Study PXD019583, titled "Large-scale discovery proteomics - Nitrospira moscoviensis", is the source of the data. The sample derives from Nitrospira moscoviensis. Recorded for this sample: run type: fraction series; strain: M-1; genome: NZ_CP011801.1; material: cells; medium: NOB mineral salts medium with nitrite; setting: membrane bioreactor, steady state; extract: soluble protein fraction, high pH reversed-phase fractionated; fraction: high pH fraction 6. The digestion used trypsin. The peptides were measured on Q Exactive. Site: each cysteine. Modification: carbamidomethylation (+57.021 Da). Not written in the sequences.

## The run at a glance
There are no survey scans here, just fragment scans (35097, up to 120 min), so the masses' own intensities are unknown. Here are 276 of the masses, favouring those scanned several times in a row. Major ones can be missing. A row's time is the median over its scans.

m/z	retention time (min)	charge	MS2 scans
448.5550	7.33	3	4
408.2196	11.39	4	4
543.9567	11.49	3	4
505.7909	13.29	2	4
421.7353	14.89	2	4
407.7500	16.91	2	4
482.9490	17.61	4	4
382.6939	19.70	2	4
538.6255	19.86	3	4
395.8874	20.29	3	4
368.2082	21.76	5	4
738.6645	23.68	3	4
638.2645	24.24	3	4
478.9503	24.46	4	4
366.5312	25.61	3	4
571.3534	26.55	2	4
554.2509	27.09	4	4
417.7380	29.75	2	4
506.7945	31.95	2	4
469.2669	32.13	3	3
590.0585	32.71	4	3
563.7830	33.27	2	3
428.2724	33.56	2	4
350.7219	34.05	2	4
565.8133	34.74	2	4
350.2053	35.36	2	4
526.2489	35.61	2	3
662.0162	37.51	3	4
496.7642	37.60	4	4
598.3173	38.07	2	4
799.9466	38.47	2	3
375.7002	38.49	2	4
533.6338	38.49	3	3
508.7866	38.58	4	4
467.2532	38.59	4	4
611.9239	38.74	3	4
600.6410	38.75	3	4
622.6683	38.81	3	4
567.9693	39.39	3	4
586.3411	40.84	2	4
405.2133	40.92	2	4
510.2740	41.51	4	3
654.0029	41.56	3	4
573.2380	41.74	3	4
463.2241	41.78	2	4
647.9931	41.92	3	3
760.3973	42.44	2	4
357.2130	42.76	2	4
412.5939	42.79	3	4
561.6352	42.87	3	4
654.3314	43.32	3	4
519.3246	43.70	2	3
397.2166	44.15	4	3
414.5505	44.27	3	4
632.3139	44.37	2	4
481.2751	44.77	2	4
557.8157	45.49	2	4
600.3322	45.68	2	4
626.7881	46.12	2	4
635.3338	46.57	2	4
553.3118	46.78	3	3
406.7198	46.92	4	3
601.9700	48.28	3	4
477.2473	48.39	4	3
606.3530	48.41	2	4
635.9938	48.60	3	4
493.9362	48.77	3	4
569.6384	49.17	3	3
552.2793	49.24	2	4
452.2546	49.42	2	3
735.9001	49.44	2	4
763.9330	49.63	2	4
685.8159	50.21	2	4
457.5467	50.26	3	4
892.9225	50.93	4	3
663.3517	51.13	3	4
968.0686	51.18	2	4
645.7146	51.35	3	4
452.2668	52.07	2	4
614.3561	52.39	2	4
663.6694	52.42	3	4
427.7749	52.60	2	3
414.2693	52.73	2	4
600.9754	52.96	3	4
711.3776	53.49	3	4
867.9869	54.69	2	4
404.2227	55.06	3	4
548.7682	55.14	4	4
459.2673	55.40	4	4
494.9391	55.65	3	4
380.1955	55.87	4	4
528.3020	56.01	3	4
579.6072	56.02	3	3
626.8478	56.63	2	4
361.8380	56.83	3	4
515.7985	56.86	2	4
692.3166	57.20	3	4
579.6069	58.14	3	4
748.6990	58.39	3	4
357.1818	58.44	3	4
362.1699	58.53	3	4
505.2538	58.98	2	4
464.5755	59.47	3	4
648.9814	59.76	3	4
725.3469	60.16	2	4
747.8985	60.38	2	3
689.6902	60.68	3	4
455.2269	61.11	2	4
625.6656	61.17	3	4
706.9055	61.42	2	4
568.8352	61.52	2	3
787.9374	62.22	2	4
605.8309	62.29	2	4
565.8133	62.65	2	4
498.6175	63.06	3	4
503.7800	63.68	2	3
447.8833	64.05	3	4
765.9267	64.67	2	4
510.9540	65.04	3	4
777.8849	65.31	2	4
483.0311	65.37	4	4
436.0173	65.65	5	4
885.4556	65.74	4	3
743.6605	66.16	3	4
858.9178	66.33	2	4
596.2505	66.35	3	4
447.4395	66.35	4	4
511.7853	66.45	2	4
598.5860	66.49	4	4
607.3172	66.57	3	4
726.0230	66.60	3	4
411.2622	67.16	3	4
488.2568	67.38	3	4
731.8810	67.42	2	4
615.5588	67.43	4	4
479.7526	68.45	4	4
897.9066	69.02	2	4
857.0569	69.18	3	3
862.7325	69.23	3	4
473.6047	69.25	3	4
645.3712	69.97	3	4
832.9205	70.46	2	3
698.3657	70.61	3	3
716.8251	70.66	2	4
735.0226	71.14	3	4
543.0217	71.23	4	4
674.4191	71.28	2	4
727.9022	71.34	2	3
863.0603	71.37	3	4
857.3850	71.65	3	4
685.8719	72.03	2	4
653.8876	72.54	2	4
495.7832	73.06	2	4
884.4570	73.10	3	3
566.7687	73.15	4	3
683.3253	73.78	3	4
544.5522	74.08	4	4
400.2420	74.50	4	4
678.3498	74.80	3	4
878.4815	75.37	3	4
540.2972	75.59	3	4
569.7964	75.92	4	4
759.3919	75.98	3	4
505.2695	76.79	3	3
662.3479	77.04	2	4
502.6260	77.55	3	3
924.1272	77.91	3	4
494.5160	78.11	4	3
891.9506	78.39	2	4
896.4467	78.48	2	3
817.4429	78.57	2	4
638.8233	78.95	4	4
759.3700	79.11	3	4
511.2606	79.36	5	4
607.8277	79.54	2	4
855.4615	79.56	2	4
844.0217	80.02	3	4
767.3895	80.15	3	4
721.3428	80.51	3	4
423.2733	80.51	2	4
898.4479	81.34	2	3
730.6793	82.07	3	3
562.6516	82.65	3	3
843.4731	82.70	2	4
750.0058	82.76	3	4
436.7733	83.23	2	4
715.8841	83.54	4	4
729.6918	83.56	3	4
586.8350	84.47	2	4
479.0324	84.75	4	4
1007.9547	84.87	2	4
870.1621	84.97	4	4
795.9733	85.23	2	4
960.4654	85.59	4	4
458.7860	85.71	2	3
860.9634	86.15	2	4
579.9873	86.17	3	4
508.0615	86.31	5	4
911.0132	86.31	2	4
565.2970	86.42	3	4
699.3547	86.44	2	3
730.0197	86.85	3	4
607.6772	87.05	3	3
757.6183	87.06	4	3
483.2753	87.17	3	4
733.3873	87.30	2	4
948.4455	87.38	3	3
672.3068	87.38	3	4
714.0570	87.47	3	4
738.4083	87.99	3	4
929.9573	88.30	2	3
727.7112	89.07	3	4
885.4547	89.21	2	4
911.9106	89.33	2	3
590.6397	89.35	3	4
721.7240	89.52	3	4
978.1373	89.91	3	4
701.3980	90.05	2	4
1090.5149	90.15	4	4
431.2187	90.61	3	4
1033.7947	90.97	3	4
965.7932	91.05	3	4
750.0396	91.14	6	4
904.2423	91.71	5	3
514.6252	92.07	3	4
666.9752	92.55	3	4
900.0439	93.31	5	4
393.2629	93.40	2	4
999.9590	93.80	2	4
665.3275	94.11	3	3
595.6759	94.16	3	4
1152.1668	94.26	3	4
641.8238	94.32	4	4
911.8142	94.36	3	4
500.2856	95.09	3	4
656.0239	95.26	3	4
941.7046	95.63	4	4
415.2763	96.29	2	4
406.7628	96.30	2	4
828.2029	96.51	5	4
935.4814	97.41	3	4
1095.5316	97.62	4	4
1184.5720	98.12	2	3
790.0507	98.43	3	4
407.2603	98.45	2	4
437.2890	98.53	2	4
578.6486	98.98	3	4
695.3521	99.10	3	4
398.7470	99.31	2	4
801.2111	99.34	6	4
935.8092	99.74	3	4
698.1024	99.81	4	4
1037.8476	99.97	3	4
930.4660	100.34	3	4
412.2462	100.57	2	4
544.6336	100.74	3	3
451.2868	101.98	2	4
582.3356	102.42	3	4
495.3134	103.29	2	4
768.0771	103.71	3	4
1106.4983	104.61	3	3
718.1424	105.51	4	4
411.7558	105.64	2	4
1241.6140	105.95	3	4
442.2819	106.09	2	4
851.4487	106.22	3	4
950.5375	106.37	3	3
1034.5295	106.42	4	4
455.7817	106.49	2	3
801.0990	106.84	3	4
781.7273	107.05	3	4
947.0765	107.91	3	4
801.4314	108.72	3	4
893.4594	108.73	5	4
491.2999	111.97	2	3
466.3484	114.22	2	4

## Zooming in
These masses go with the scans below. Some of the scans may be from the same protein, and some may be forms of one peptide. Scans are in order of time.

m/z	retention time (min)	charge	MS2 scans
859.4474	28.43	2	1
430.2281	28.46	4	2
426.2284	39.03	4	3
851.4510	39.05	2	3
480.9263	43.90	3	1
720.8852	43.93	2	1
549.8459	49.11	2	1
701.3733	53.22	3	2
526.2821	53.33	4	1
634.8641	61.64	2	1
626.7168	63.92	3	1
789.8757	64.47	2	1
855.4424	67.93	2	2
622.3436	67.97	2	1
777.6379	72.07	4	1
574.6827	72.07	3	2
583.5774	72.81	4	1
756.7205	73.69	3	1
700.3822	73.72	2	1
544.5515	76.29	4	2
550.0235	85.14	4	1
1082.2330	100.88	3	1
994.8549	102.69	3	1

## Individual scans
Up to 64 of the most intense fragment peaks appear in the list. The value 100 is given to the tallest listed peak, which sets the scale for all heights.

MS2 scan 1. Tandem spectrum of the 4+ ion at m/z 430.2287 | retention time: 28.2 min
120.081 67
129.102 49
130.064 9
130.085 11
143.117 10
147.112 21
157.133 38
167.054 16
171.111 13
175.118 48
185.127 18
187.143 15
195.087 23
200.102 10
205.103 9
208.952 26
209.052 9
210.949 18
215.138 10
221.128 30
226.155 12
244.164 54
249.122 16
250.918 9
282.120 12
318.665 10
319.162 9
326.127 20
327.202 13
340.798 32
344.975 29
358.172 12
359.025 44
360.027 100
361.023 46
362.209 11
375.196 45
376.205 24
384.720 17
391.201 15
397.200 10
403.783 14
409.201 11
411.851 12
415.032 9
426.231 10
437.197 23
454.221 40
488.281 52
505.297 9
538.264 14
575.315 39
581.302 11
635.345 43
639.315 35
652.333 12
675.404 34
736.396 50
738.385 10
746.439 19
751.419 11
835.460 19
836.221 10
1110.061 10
Putative peptide: SKHEVVAQTVTFM[+15.9949]PK [very high, 99%]
Source protein: Single-stranded DNA-binding protein (ssb, A0A0K2G806)
Fragment ions: imm(F) (120.081), y1-H2O (129.102), y1-NH3 (130.085), y1 (147.112), y2-H2O (226.155), y2 (244.164), y3-CH4SO (327.202), b7²⁺ (376.205), y3 (391.201), y4 (538.264), y5-CH4SO (575.315), b5 (581.302), y5 (639.315), y6 (738.385), b7 (751.419)

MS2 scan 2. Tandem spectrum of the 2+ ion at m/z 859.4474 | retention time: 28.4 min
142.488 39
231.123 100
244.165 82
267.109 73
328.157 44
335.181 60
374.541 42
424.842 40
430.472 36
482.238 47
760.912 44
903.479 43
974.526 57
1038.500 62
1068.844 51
Putative peptide: SKHEVVAQTVTFM[+15.9949]PK [low, 60%]
Source protein: Single-stranded DNA-binding protein (ssb, A0A0K2G806), if the peptide is right
Fragment ions: y2 (244.165), b3-H2O (335.181), b4 (482.238), y9-CH4SO (974.526)

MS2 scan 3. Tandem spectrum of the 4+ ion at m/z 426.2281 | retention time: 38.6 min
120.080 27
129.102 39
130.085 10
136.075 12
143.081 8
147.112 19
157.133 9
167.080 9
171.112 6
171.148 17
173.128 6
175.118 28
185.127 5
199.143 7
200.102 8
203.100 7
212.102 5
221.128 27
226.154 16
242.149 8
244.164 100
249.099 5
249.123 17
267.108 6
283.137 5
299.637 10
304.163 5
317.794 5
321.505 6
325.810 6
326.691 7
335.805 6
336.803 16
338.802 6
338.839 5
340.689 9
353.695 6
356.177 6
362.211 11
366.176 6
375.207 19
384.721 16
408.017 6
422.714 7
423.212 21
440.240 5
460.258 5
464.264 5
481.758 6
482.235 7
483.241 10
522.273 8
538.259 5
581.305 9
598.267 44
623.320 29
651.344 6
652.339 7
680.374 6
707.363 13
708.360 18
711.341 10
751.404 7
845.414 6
Compared with scan 1, this peptide measures about 16.00 Da lighter. Recurring here: that scan's b5, b7, y1 and y2. Shifted by that mass: that scan's y3 to 375.207, y4 to 522.273, y5 to 623.320.
Putative peptide: SKHEVVAQTVTFMPK [very high, 99%]
Source protein: Single-stranded DNA-binding protein (ssb, A0A0K2G806)
Fragment ions: imm(F) (120.080), y1-H2O (129.102), y1-NH3 (130.085), y1 (147.112), y2-H2O (226.154), y2 (244.164), b6²⁺ (340.689), int. HEV (366.176), y3 (375.207), b8²⁺ (440.240), b9-H2O²⁺ (481.758), b4 (482.235), y4 (522.273), b5 (581.305), y5 (623.320), b6 (680.374), b7 (751.404)

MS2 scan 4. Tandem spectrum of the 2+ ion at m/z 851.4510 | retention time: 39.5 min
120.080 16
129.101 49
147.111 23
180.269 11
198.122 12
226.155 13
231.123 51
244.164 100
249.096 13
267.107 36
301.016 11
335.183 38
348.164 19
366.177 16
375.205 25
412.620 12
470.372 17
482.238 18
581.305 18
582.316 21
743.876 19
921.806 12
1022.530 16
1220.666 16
Same neutral mass as scan 3, in a different charge state. Shared peaks include that scan's b4, b5, y1, y2 and y3.
Putative peptide: SKHEVVAQTVTFMPK [very high, 99%]
Source protein: Single-stranded DNA-binding protein (ssb, A0A0K2G806)
Fragment ions: imm(F) (120.080), y1-H2O (129.101), y1 (147.111), b2-H2O (198.122), y2-H2O (226.155), y2 (244.164), int. HE-H2O (249.096), int. HE (267.107), b3-H2O (335.183), int. HEV-H2O (348.164), int. HEV (366.177), y3 (375.205), b4 (482.238), b5 (581.305), b11-NH3²⁺ (582.316), y13²⁺ (743.876), y9 (1022.530), y11 (1220.666)

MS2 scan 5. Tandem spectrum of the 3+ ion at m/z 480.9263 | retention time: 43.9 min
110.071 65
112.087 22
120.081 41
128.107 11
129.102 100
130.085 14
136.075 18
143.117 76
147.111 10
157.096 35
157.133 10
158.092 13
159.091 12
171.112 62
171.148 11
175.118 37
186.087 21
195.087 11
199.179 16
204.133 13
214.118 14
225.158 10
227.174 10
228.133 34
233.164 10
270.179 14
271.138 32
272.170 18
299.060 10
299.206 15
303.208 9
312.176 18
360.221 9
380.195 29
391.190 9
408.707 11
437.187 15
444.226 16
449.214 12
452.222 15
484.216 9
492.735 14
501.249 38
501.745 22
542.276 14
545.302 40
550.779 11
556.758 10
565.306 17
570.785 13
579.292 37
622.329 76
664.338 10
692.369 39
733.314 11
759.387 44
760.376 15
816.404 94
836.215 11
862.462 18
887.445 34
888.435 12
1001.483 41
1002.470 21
Putative peptide: LGIGVNAGHGLNYR [very high, 99%]
Source protein: Pyridoxine 5'-phosphate synthase (pdxJ, A0A0K2GIY9)
Fragment ions: imm(H) (110.071), imm(R-NH3) (112.087), imm(Y) (136.075), a2 (143.117), y1-NH3 (158.092), b2 (171.112), y1 (175.118), int. NA (186.087), int. GH (195.087), int. VN (214.118), int. LN (228.133), int. GVN (271.138), y6²⁺ (380.195), y7²⁺ (408.707), y8²⁺ (444.226), y3 (452.222), y9-NH3²⁺ (492.735), y9²⁺ (501.249), y10²⁺ (550.779), y4 (565.306), y11-NH3²⁺ (570.785), y11²⁺ (579.292), y5 (622.329), y13²⁺ (664.338), y6 (759.387), y7 (816.404), y8 (887.445), y9 (1001.483)
Probable co-eluting peptide: VGLFGGAGVGK (2+, m/z 481.27): y1 (147.111), b2 (157.096), y2 (204.133), b3 (270.179), y4 (360.221), y7 (545.302), y8 (692.369)

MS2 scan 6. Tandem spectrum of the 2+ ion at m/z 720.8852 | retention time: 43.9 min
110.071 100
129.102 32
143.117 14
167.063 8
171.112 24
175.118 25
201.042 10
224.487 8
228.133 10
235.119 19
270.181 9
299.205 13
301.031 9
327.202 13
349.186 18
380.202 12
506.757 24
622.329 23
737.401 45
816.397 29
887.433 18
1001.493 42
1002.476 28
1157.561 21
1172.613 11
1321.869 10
Same neutral mass as scan 5, in a different charge state and at about the same time. Recurring here: scan 5's b2, y1, y5, y7, y8 and y9.
Putative peptide: LGIGVNAGHGLNYR [very high, 99%]
Source protein: Pyridoxine 5'-phosphate synthase (pdxJ, A0A0K2GIY9)
Fragment ions: imm(H) (110.071), a2 (143.117), b2 (171.112), y1 (175.118), int. LN (228.133), int. IGV (270.181), int. GIGV (327.202), y5 (622.329), y7 (816.397), y8 (887.433), y9 (1001.493), y11 (1157.561)

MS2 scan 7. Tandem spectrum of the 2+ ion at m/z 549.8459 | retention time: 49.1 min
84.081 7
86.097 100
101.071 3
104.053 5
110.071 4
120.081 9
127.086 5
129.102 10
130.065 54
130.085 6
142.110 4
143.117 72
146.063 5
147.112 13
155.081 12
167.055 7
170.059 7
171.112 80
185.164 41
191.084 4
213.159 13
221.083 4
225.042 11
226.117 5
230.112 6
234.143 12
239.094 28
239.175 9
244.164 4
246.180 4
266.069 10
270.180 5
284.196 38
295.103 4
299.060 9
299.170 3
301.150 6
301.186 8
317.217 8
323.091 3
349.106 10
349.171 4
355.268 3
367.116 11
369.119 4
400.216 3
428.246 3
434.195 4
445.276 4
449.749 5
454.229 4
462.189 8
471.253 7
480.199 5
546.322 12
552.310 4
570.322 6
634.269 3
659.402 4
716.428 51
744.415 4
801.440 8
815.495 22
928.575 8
Putative peptide: AVLVGLTQAVK [very high, 99%]
Source protein: Pyridoxine 5'-phosphate synthase (pdxJ, A0A0K2GIY9)
Fragment ions: imm(K-NH3) (84.081), imm(L/I) (86.097), imm(Q) (101.071), y1-H2O (129.102), y1-NH3 (130.085), a2 (143.117), y1 (147.112), b2 (171.112), int. VL-CO (185.164), int. VL (213.159), int. TQ (230.112), y2 (246.180), int. LVG (270.180), b3 (284.196), int. QAV (299.170), int. TQA (301.150), y3 (317.217), int. GLTQ (400.216), y4-NH3 (428.246), y4 (445.276), y5 (546.322), y6 (659.402), y7 (716.428), y8 (815.495), y9 (928.575)

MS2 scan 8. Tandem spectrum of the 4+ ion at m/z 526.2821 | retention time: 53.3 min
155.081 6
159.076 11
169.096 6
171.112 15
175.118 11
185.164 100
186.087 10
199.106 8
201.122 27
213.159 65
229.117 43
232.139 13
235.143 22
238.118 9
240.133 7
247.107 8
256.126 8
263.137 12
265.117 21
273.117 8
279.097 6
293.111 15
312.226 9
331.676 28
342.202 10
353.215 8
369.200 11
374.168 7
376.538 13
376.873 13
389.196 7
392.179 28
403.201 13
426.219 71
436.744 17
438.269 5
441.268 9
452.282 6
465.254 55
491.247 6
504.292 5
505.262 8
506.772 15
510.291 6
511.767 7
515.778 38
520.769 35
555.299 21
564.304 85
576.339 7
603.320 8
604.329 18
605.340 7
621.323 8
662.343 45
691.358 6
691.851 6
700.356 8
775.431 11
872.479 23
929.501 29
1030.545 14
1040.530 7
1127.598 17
Putative peptide: VLVEYVSANPTGPLHVGHGR [very high, 99%]
Source protein: Arginine--tRNA ligase (argS, A0A0K2GGE3)
Fragment ions: int. GP (155.081), int. SA (159.076), int. PT-CO (171.112), y1 (175.118), a2 (185.164), int. AN (186.087), int. PT (199.106), int. VE-CO (201.122), b2 (213.159), int. VE (229.117), y2 (232.139), int. YV-CO (235.143), int. PTG-H2O (238.118), int. PTG (256.126), int. YV (263.137), int. EY-CO (265.117), int. SAN (273.117), int. EY (293.111), b3 (312.226), y6²⁺ (331.676), int. LVE (342.202), y3 (369.200), int. VEY-H2O (374.168), y11³⁺ (376.538), y11³⁺ 13C (376.873), int. VEY (392.179), y4 (426.219), y8²⁺ (436.744), b4 (441.268), y9²⁺ (465.254), int. VEYV (491.247), int. PLHVG (504.292), int. LVEY (505.262), y10-H2O²⁺ (506.772), y10²⁺ (515.778), y11-H2O²⁺ (555.299), y11²⁺ (564.304), a5 (576.339), int. PTGPLH (603.320), b5 (604.329), y12²⁺ (621.323), y6 (662.343), y14-H2O²⁺ (691.358), y14-NH3²⁺ (691.851), y14²⁺ (700.356), y7 (775.431), y8 (872.479), y9 (929.501), y10 (1030.545), y11 (1127.598)

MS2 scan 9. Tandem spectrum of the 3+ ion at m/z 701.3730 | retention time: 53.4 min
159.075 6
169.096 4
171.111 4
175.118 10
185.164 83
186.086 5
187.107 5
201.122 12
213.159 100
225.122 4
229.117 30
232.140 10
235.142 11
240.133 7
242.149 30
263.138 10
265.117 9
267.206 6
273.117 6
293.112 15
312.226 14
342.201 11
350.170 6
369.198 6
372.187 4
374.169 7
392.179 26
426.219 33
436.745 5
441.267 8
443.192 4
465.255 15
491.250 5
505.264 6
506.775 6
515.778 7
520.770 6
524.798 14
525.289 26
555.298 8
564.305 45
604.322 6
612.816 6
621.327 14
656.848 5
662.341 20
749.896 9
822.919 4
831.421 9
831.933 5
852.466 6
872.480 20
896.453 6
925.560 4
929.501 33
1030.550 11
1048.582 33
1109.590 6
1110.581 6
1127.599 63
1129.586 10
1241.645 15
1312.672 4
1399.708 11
Same neutral mass as scan 8, at another charge and at about the same time. Shared peaks include that scan's y8²⁺, y9, y9²⁺, y10, y10²⁺, y11, y11²⁺ and y12²⁺.
Putative peptide: VLVEYVSANPTGPLHVGHGR [very high, 99%]
Source protein: Arginine--tRNA ligase (argS, A0A0K2GGE3)
Fragment ions: int. SA (159.075), int. VS-H2O (169.096), y1 (175.118), a2 (185.164), int. AN (186.086), int. VS (187.107), int. VE-CO (201.122), b2 (213.159), int. VE (229.117), y2 (232.140), int. YV-CO (235.142), int. YV (263.138), int. EY-CO (265.117), int. SAN (273.117), int. EY (293.112), b3 (312.226), int. LVE (342.201), int. YVS (350.170), y3 (369.198), int. VSAN (372.187), int. VEY-H2O (374.169), int. VEY (392.179), y4 (426.219), y8²⁺ (436.745), b4 (441.267), y9²⁺ (465.255), int. VEYV (491.250), int. LVEY (505.264), y10-H2O²⁺ (506.775), y10²⁺ (515.778), y5 (525.289), y11-H2O²⁺ (555.298), y11²⁺ (564.305), y12-NH3²⁺ (612.816), y12²⁺ (621.327), y13²⁺ (656.848), y6 (662.341), y15²⁺ (749.896), y16-NH3²⁺ (822.919), y16²⁺ (831.421), y8 (872.480), y9 (929.501), y10 (1030.550), y11-H2O (1109.590), y11-NH3 (1110.581), y11 (1127.599), y12 (1241.645), y13 (1312.672), y14 (1399.708)

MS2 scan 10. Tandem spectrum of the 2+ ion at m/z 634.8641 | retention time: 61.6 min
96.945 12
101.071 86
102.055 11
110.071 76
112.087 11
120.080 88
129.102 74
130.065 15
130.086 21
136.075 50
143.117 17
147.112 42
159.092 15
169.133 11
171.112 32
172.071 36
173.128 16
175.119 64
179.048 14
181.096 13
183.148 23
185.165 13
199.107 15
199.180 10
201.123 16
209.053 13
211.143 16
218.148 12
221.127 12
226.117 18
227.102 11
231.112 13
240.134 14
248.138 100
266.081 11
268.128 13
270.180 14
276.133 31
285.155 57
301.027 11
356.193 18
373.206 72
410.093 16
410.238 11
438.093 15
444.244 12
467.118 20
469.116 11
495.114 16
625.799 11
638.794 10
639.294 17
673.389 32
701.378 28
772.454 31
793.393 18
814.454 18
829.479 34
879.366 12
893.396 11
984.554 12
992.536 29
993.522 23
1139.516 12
Putative peptide: NGLAVLGISAPEK [very high, 99%]
Source protein: Arginine--tRNA ligase (argS, A0A0K2GGE3)
Fragment ions: imm(E) (102.055), y1-H2O (129.102), y1-NH3 (130.086), y1 (147.112), b2 (172.071), b3-NH3 (268.128), int. VLG (270.180), b3 (285.155), b4 (356.193), y3 (373.206), y4 (444.244), y7 (701.378), y8 (814.454)

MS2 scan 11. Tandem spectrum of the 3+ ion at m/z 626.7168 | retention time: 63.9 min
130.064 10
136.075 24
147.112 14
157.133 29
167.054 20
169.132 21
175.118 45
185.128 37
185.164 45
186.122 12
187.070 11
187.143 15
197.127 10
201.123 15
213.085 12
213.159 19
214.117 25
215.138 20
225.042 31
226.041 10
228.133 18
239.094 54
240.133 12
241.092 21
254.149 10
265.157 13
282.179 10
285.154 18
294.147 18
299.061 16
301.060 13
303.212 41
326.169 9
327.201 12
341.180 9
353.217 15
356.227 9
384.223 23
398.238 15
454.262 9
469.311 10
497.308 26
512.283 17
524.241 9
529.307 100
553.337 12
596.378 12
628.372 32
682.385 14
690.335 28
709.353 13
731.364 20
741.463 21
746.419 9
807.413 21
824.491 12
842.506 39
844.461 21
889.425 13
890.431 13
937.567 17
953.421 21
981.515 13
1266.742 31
Putative peptide: LALSVKPDLVTLVPEKR [very high, 99%]
Source protein: Pyridoxine 5'-phosphate synthase (pdxJ, A0A0K2GIY9)
Fragment ions: a2 (157.133), y1 (175.118), b2 (185.128), y4²⁺ (265.157), y2 (303.212), int. PDL (326.169), int. KPD (341.180), int. KPDL (454.262), y4-NH3 (512.283), y4 (529.307), y5 (628.372), y6 (741.463), b8 (824.491), y7 (842.506), b9 (937.567), y11 (1266.742)

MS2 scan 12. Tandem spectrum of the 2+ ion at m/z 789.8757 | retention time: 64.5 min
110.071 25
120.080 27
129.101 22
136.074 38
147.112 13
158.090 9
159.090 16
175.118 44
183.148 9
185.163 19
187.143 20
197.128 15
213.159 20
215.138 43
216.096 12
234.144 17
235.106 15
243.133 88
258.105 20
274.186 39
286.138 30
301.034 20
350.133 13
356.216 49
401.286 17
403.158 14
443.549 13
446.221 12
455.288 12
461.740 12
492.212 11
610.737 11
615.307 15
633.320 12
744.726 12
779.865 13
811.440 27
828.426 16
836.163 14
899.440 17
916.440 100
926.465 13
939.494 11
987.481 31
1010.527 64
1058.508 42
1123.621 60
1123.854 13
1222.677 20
Putative peptide: VADAYAAPWGQCLR as its M+1 isotope [high, 90%]
Source protein: Probable replication restart protein PriA (priA, A0A0K2G6Q3)
Fragment ions: imm(Y) (136.074), y1-NH3 (158.090), imm(W) (159.090), y1 (175.118), int. ADA (258.105), b3 (286.138), int. DAY (350.133), y5 (633.320), y7 (916.440), y8 (987.481), y9 (1058.508)

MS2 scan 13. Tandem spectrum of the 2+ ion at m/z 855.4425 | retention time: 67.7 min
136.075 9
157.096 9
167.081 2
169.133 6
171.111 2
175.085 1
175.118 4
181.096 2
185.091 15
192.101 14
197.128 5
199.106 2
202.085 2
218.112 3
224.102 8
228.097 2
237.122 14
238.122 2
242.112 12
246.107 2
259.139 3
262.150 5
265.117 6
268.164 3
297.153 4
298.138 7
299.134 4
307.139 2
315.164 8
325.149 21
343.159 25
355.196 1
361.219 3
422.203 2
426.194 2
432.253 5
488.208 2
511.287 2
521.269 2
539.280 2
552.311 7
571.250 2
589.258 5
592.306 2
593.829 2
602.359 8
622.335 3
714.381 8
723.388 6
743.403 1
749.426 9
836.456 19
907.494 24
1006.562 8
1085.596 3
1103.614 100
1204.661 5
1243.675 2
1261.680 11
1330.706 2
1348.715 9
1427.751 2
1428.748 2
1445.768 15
Putative peptide: YTPSGTPVASFGLAVSR [very high, 99%]
Source protein: Single-stranded DNA-binding protein (ssb, A0A0K2G806)
Fragment ions: imm(Y) (136.075), int. PS-CO (157.096), int. PS-H2O (167.081), int. PV-CO (169.133), int. VA (171.111), y1 (175.118), int. TP-H2O (181.096), int. PS (185.091), int. PV (197.128), int. TP (199.106), int. PSG-H2O (224.102), int. SGT-H2O (228.097), a2 (237.122), int. PSG (242.112), int. SGT (246.107), y2 (262.150), b2 (265.117), int. PVA (268.164), int. TPSG (343.159), int. GTPV (355.196), y3 (361.219), y4 (432.253), b5-H2O (488.208), int. PSGTPV (539.280), y11²⁺ (552.311), b6-H2O (589.258), y12-H2O²⁺ (593.829), y6 (602.359), y13-H2O²⁺ (622.335), y15-H2O²⁺ (714.381), y15²⁺ (723.388), y7 (749.426), y8 (836.456), y9 (907.494), y10 (1006.562), y11-H2O (1085.596), y11 (1103.614), y12 (1204.661), y13-H2O (1243.675), y13 (1261.680), y14-H2O (1330.706), y14 (1348.715), y15-H2O (1427.751), y15-NH3 (1428.748), y15 (1445.768)

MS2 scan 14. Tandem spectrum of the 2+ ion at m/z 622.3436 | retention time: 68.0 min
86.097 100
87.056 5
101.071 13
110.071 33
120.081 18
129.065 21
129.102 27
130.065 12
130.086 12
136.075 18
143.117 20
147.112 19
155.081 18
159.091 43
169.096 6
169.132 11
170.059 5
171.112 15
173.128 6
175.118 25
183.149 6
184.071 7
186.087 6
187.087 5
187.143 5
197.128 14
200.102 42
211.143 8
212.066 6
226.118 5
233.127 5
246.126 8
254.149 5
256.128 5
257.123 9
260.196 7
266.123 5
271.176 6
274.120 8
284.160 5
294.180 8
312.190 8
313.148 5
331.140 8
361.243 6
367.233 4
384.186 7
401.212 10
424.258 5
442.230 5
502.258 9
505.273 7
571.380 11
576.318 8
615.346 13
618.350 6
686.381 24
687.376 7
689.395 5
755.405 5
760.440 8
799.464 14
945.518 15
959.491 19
Putative peptide: GAAVGQALANMLK [very high, 99%]
Source protein: Arginine--tRNA ligase (argS, A0A0K2GGE3)
Fragment ions: imm(L/I) (86.097), imm(N) (87.056), a2 (101.071), b2 (129.065), y1-H2O (129.102), y1-NH3 (130.086), y1 (147.112), b3 (200.102), int. GQA (257.123), y2 (260.196), y4 (505.273), y5 (576.318), y6 (689.395), y7 (760.440), y9 (945.518)

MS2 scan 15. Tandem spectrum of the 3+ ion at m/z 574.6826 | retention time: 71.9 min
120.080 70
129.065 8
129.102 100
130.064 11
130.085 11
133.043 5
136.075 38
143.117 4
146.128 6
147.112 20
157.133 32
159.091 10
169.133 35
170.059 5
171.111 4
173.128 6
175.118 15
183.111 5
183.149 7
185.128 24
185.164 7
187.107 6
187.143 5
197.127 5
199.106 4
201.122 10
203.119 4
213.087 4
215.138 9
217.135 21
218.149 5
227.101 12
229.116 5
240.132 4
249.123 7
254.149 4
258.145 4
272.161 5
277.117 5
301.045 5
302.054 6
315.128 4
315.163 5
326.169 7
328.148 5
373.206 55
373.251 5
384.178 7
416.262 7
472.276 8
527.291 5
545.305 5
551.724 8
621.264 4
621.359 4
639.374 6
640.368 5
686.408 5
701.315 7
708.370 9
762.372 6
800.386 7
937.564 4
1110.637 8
Compared with scan 11, this peptide measures about 156.10 Da lighter. The peaks in common include that scan's b2 and b9. Moved by the same mass, divided by the ion's charge: scan 11's y2 to 147.112 (y1 here), y4 to 373.206 (y3 here), y4²⁺ to 187.107 (y3²⁺ here), y5 to 472.276 (y4 here), y7 to 686.408 (y6 here).
Putative peptide: LALSVKPDLVTLVPEK [high, 90%]
Source protein: Pyridoxine 5'-phosphate synthase (pdxJ, A0A0K2GIY9)
Fragment ions: y1-H2O (129.102), y1-NH3 (130.085), y1 (147.112), a2 (157.133), b2 (185.128), y3²⁺ (187.107), int. ALS-H2O (254.149), y2-H2O (258.145), int. ALS (272.161), int. PDL (326.169), y3 (373.206), y4 (472.276), y6 (686.408), b9 (937.564), y10 (1110.637)

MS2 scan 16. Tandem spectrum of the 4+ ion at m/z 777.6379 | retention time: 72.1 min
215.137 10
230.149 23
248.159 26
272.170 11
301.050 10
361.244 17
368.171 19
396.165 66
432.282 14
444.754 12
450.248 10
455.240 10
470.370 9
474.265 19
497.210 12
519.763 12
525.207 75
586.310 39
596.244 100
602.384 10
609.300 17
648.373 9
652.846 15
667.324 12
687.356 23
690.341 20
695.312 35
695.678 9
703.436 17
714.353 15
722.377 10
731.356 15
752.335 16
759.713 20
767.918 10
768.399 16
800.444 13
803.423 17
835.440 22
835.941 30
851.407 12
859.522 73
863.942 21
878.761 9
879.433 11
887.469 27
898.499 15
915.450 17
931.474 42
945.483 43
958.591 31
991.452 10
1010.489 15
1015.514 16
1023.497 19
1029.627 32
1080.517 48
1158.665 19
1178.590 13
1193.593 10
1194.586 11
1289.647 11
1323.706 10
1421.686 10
Putative peptide: YRELLGRPVPFPEDGYHGGYITDVAER as its M+1 isotope [high, 90%]
Source protein: Arginine--tRNA ligase (argS, A0A0K2GGE3)
Fragment ions: b7²⁺ (444.754), y4 (474.265), y11²⁺ (609.300), y6 (690.341), b19³⁺ (714.353), y7 (803.423), b14²⁺ (835.440), b14²⁺ 13C (835.941), b15²⁺ (863.942), b16²⁺ (945.483), y9 (1023.497), y10 (1080.517)

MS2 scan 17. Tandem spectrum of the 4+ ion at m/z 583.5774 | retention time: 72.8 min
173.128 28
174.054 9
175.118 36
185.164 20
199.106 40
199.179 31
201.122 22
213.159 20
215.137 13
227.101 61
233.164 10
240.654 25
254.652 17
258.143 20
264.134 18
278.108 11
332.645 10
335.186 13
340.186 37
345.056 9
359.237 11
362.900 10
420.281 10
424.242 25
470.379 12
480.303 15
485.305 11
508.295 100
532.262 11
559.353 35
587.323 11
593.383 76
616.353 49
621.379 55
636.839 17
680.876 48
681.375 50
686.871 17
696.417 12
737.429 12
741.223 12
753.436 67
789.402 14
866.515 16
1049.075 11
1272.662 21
Putative peptide: RLTHIPEIVEYNIGHSIIAR [very high, 99%]
Source protein: Pyridoxine 5'-phosphate synthase (pdxJ, A0A0K2GIY9)
Fragment ions: y1 (175.118), b4²⁺ (254.652), int. IPE (340.186), y3 (359.237), b7²⁺ (424.242), a4 (480.303), b4 (508.295), y5 (559.353), a5 (593.383), b5 (621.379), y11²⁺ (636.839), y6 (696.417), y7 (753.436), y8 (866.515), y11 (1272.662)

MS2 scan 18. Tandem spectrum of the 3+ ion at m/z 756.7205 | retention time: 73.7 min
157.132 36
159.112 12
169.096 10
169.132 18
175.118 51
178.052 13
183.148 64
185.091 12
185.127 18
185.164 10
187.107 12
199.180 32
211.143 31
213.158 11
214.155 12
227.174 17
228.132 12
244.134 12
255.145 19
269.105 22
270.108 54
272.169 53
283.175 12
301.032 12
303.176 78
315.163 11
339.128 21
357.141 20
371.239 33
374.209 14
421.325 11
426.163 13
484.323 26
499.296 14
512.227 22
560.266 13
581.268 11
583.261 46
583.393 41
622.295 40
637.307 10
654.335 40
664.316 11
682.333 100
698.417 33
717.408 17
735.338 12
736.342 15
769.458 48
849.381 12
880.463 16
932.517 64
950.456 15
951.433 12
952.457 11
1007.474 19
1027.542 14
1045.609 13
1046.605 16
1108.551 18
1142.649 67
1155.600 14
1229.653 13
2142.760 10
Putative peptide: MHSGVAVPGDSSPLYADVLVPR as its M+1 isotope [very high, 99%]
Source protein: Probable replication restart protein PriA (priA, A0A0K2G6Q3)
Fragment ions: y1 (175.118), int. PL-CO (183.148), int. SP (185.091), int. VL-CO (185.164), int. PL (211.143), int. VL (213.158), int. GVA (228.132), y2-NH3 (255.145), b2 (269.105), int. PGD (270.108), y2 (272.169), int. SGVA (315.163), int. PGDS (357.141), y3 (371.239), int. PLY (374.209), y4 (484.323), b5 (512.227), int. PLYAD (560.266), b6 (583.261), y5 (583.393), a7 (654.335), b7-H2O (664.316), b7 (682.333), y6 (698.417), y7 (769.458), y8 (932.517), b10 (951.433), y9 (1045.609), y9 13C (1046.605), y10 (1142.649)

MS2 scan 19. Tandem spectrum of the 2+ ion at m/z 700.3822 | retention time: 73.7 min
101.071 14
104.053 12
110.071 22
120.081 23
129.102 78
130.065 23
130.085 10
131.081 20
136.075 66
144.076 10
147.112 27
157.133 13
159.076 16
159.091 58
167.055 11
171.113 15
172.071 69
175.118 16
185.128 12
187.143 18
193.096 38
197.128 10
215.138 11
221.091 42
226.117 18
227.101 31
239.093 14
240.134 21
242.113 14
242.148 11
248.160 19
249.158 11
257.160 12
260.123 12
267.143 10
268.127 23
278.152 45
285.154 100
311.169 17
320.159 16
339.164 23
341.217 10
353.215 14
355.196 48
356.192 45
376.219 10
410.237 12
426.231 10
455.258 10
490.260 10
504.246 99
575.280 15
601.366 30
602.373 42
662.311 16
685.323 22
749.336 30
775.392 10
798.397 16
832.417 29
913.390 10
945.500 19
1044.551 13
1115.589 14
Relative to scan 10, the neutral mass is about 131.04 Da heavier. The peaks in common include scan 10's b2, b3 and b4. Moved by the same mass: that scan's y1 to 278.152 (y2 here), y3 to 504.246 (y4 here), y4 to 575.280 (y5 here), y7 to 832.417 (y8 here), y8 to 945.500 (y9 here).
Putative peptide: NGLAVLGISAPEKM [very high, 99%]
Source protein: Arginine--tRNA ligase (argS, A0A0K2GGE3)
Fragment ions: imm(M) (104.053), a2 (144.076), b2 (172.071), int. GLA (242.148), a3 (257.160), b3-H2O (267.143), b3-NH3 (268.127), y2 (278.152), b3 (285.154), b4-NH3 (339.164), int. GLAV (341.217), int. PEK (355.196), b4 (356.192), int. APEK (426.231), b5 (455.258), y4 (504.246), y5 (575.280), y6 (662.311), y7 (775.392), y8 (832.417), y9 (945.500), y11 (1115.589)

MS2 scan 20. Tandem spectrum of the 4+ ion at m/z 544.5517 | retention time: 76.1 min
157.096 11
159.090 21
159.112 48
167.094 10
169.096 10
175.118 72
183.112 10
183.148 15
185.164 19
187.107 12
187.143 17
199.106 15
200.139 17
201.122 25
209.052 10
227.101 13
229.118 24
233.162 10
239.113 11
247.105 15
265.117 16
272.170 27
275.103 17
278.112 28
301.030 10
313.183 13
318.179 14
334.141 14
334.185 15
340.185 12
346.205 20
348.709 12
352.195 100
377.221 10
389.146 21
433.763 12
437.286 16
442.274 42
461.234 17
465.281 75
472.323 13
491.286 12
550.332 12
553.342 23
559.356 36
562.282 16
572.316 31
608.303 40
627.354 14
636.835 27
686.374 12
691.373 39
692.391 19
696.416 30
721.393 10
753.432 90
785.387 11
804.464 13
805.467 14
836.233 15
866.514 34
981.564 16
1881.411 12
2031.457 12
Against scan 17, the neutral mass is about 156.10 Da lighter. The peaks in common include that scan's y1, y5, y6, y7, y8 and y11²⁺. Moved by the same mass: that scan's b4 to 352.195 (b3 here), b5 to 465.281 (b4 here).
Putative peptide: LTHIPEIVEYNIGHSIIAR [very high, 99%]
Source protein: Pyridoxine 5'-phosphate synthase (pdxJ, A0A0K2GIY9)
Fragment ions: y1 (175.118), int. SI-H2O (183.112), a2 (187.143), int. PE-CO (199.106), int. SI (201.122), int. PE (227.101), int. VE (229.118), int. TH (239.113), int. YN (278.112), b3-H2O (334.185), int. IPE (340.185), y6²⁺ (348.709), b3 (352.195), y7²⁺ (377.221), y8²⁺ (433.763), a4 (437.286), b4 (465.281), y4 (472.323), y5 (559.356), y10²⁺ (572.316), y11²⁺ (636.835), y12²⁺ (686.374), b6 (691.373), y6 (696.416), y7 (753.432), b7 (804.464), y8 (866.514)

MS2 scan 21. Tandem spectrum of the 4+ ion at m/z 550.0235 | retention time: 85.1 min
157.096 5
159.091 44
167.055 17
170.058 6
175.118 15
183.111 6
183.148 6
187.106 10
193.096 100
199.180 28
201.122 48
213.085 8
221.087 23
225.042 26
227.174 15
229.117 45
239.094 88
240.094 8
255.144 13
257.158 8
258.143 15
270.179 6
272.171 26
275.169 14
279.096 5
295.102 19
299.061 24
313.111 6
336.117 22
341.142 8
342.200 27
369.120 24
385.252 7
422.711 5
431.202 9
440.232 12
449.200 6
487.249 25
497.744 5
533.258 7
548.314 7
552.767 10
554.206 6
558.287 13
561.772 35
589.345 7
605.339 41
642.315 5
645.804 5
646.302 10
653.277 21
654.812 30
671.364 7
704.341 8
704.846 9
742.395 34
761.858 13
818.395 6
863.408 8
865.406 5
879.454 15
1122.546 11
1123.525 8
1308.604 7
Putative peptide: GYDLLIDVWGADHHGYIPR [very high, 99%]
Source protein: Arginine--tRNA ligase (argS, A0A0K2GGE3)
Fragment ions: imm(W) (159.091), y1 (175.118), a2 (193.096), int. LL-CO (199.180), int. DL-CO (201.122), b2 (221.087), int. LL (227.174), int. DL (229.117), y2-NH3 (255.144), y2 (272.171), int. YD (279.096), b3 (336.117), int. DLL (342.200), y3 (385.252), y7²⁺ (440.232), b4 (449.200), y8²⁺ (497.744), y9²⁺ (533.258), y4 (548.314), y10-H2O²⁺ (552.767), y10²⁺ (561.772), y5 (605.339), y11-H2O²⁺ (645.804), y11-NH3²⁺ (646.302), y11²⁺ (654.812), y12²⁺ (704.341), y12²⁺ 13C (704.846), y6 (742.395), y13²⁺ (761.858), y14²⁺ (818.395), y7 (879.454), y10 (1122.546), y11 (1308.604)

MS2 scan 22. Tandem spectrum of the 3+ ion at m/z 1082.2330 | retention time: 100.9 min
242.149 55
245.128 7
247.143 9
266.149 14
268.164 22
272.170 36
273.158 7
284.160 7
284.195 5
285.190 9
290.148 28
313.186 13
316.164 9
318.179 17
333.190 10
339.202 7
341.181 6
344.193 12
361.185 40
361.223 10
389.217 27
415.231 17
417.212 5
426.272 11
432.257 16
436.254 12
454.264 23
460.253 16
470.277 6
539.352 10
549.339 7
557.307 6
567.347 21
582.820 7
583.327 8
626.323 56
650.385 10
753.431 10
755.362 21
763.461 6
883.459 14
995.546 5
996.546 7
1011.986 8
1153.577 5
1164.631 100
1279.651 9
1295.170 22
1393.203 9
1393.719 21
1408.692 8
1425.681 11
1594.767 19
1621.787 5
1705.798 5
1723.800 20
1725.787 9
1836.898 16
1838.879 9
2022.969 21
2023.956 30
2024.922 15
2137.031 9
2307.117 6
Putative peptide: AAVFAPVPSVGLIWIEGEEDPALKEPQEPR [very high, 99%]
Source protein: Probable replication restart protein PriA (priA, A0A0K2G6Q3)
Fragment ions: b3 (242.149), int. VF (247.143), int. VPS-H2O (266.149), int. APV (268.164), y2 (272.170), int. VPS (284.160), int. GLI (284.195), int. FAP (316.164), int. AVF (318.179), int. PSVG (341.181), a4 (361.223), b4 (389.217), int. VFAP (415.231), a5 (432.257), int. PSVGL (454.264), b5 (460.253), int. GLIW (470.277), b6 (557.307), int. PSVGLI (567.347), y10²⁺ (582.820), y5 (626.323), b8 (753.431), y6 (755.362), y7 (883.459), b11 (996.546), y17²⁺ (1011.986), y20²⁺ (1153.577), y10 (1164.631), y11 (1279.651), y23²⁺ (1295.170), y25²⁺ (1393.203), y12 (1408.692), y14 (1594.767), y15-H2O (1705.798), y15 (1723.800), y16 (1836.898), y17 (2022.969), y17 13C (2023.956)

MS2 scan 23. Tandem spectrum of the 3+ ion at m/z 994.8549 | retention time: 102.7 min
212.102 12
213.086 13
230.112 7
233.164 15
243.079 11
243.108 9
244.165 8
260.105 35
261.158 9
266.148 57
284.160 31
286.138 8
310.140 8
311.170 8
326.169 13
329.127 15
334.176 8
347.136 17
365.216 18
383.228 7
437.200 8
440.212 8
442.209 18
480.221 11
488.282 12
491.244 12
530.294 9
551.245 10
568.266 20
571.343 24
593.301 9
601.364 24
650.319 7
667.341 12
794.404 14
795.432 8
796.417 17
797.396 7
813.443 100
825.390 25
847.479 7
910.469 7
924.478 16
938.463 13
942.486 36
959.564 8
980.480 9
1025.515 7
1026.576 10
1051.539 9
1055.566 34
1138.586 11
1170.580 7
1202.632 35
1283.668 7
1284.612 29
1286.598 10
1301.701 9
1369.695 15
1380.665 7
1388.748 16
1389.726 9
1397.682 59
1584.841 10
Putative peptide: MQSIITMLHDGGIPVSVFIEPDLNQVK as its M+1 isotope [very high, 99%]
Source protein: Pyridoxine 5'-phosphate synthase (pdxJ, A0A0K2GIY9)
Fragment ions: int. PD (213.086), int. FI-CO (233.164), b2-NH3 (243.079), int. NQ (243.108), b2 (260.105), int. FI (261.158), int. PVS-H2O (266.148), int. PVS (284.160), int. PDL (326.169), b3-H2O (329.127), int. SVF (334.176), b3 (347.136), int. PVSV (383.228), int. PDLN (440.212), b4-H2O (442.209), y4 (488.282), int. PVSVF (530.294), int. PDLNQ (568.266), y10-NH3²⁺ (593.301), y5 (601.364), int. PDLNQV (667.341), y7-H2O (795.432), y7-NH3 (796.417), b15²⁺ (797.396), y7 (813.443), y8-H2O (924.478), y8 (942.486), y9 (1055.566), y10 (1202.632), b12 (1284.612), y11 (1301.701), a13 (1369.695), b13-NH3 (1380.665), b13 (1397.682), y14 (1584.841)

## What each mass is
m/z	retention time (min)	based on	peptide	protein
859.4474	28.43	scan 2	SKHEVVAQTVTFM[+15.9949]PK (uncertain)	ssb, if the peptide is right
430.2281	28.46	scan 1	SKHEVVAQTVTFM[+15.9949]PK	ssb
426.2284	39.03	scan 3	SKHEVVAQTVTFMPK	ssb
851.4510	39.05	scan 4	SKHEVVAQTVTFMPK	ssb
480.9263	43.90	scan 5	LGIGVNAGHGLNYR	pdxJ
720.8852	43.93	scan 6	LGIGVNAGHGLNYR	pdxJ
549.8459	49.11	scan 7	AVLVGLTQAVK	pdxJ
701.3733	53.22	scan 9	VLVEYVSANPTGPLHVGHGR	argS
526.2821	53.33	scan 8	VLVEYVSANPTGPLHVGHGR	argS
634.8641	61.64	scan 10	NGLAVLGISAPEK	argS
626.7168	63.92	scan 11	LALSVKPDLVTLVPEKR	pdxJ
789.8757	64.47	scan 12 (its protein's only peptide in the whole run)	VADAYAAPWGQCLR as its M+1 isotope	priA (rests on one peptide)
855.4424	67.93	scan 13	YTPSGTPVASFGLAVSR	ssb
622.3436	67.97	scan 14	GAAVGQALANMLK	argS
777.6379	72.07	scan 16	YRELLGRPVPFPEDGYHGGYITDVAER as its M+1 isotope	argS
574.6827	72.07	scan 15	LALSVKPDLVTLVPEK	pdxJ
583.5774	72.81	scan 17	RLTHIPEIVEYNIGHSIIAR	pdxJ
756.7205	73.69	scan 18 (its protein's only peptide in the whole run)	MHSGVAVPGDSSPLYADVLVPR as its M+1 isotope	priA (rests on one peptide)
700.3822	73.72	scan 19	NGLAVLGISAPEKM	argS
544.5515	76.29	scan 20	LTHIPEIVEYNIGHSIIAR	pdxJ
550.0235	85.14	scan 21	GYDLLIDVWGADHHGYIPR	argS
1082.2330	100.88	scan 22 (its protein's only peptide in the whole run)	AAVFAPVPSVGLIWIEGEEDPALKEPQEPR	priA (rests on one peptide)
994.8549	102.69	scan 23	MQSIITMLHDGGIPVSVFIEPDLNQVK as its M+1 isotope	pdxJ

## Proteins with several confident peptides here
- Scans 1, 3, 4 and 13: 2 peptides of Single-stranded DNA-binding protein (ssb, A0A0K2G806). These scans cover residues 21-37 and 94-108 of its 136 residues. Scan 2 may belong here too.
- Scans 5, 6, 7, 11, 15, 17, 20 and 23: 7 peptides of Pyridoxine 5'-phosphate synthase (pdxJ, A0A0K2GIY9). These scans cover residues 80-96, 114-140, 183-196 and 200-230 of its 237 residues.
- Scans 8, 9, 10, 14, 16, 19 and 21: 6 peptides of Arginine--tRNA ligase (argS, A0A0K2GGE3). These scans cover residues 130-162, 192-218, 336-354 and 563-576 of its 576 residues.
- Scans 12, 18 and 22: 3 peptides of Probable replication restart protein PriA (priA, A0A0K2G6Q3). These scans cover residues 1-22, 101-114 and 256-285 of its 679 residues.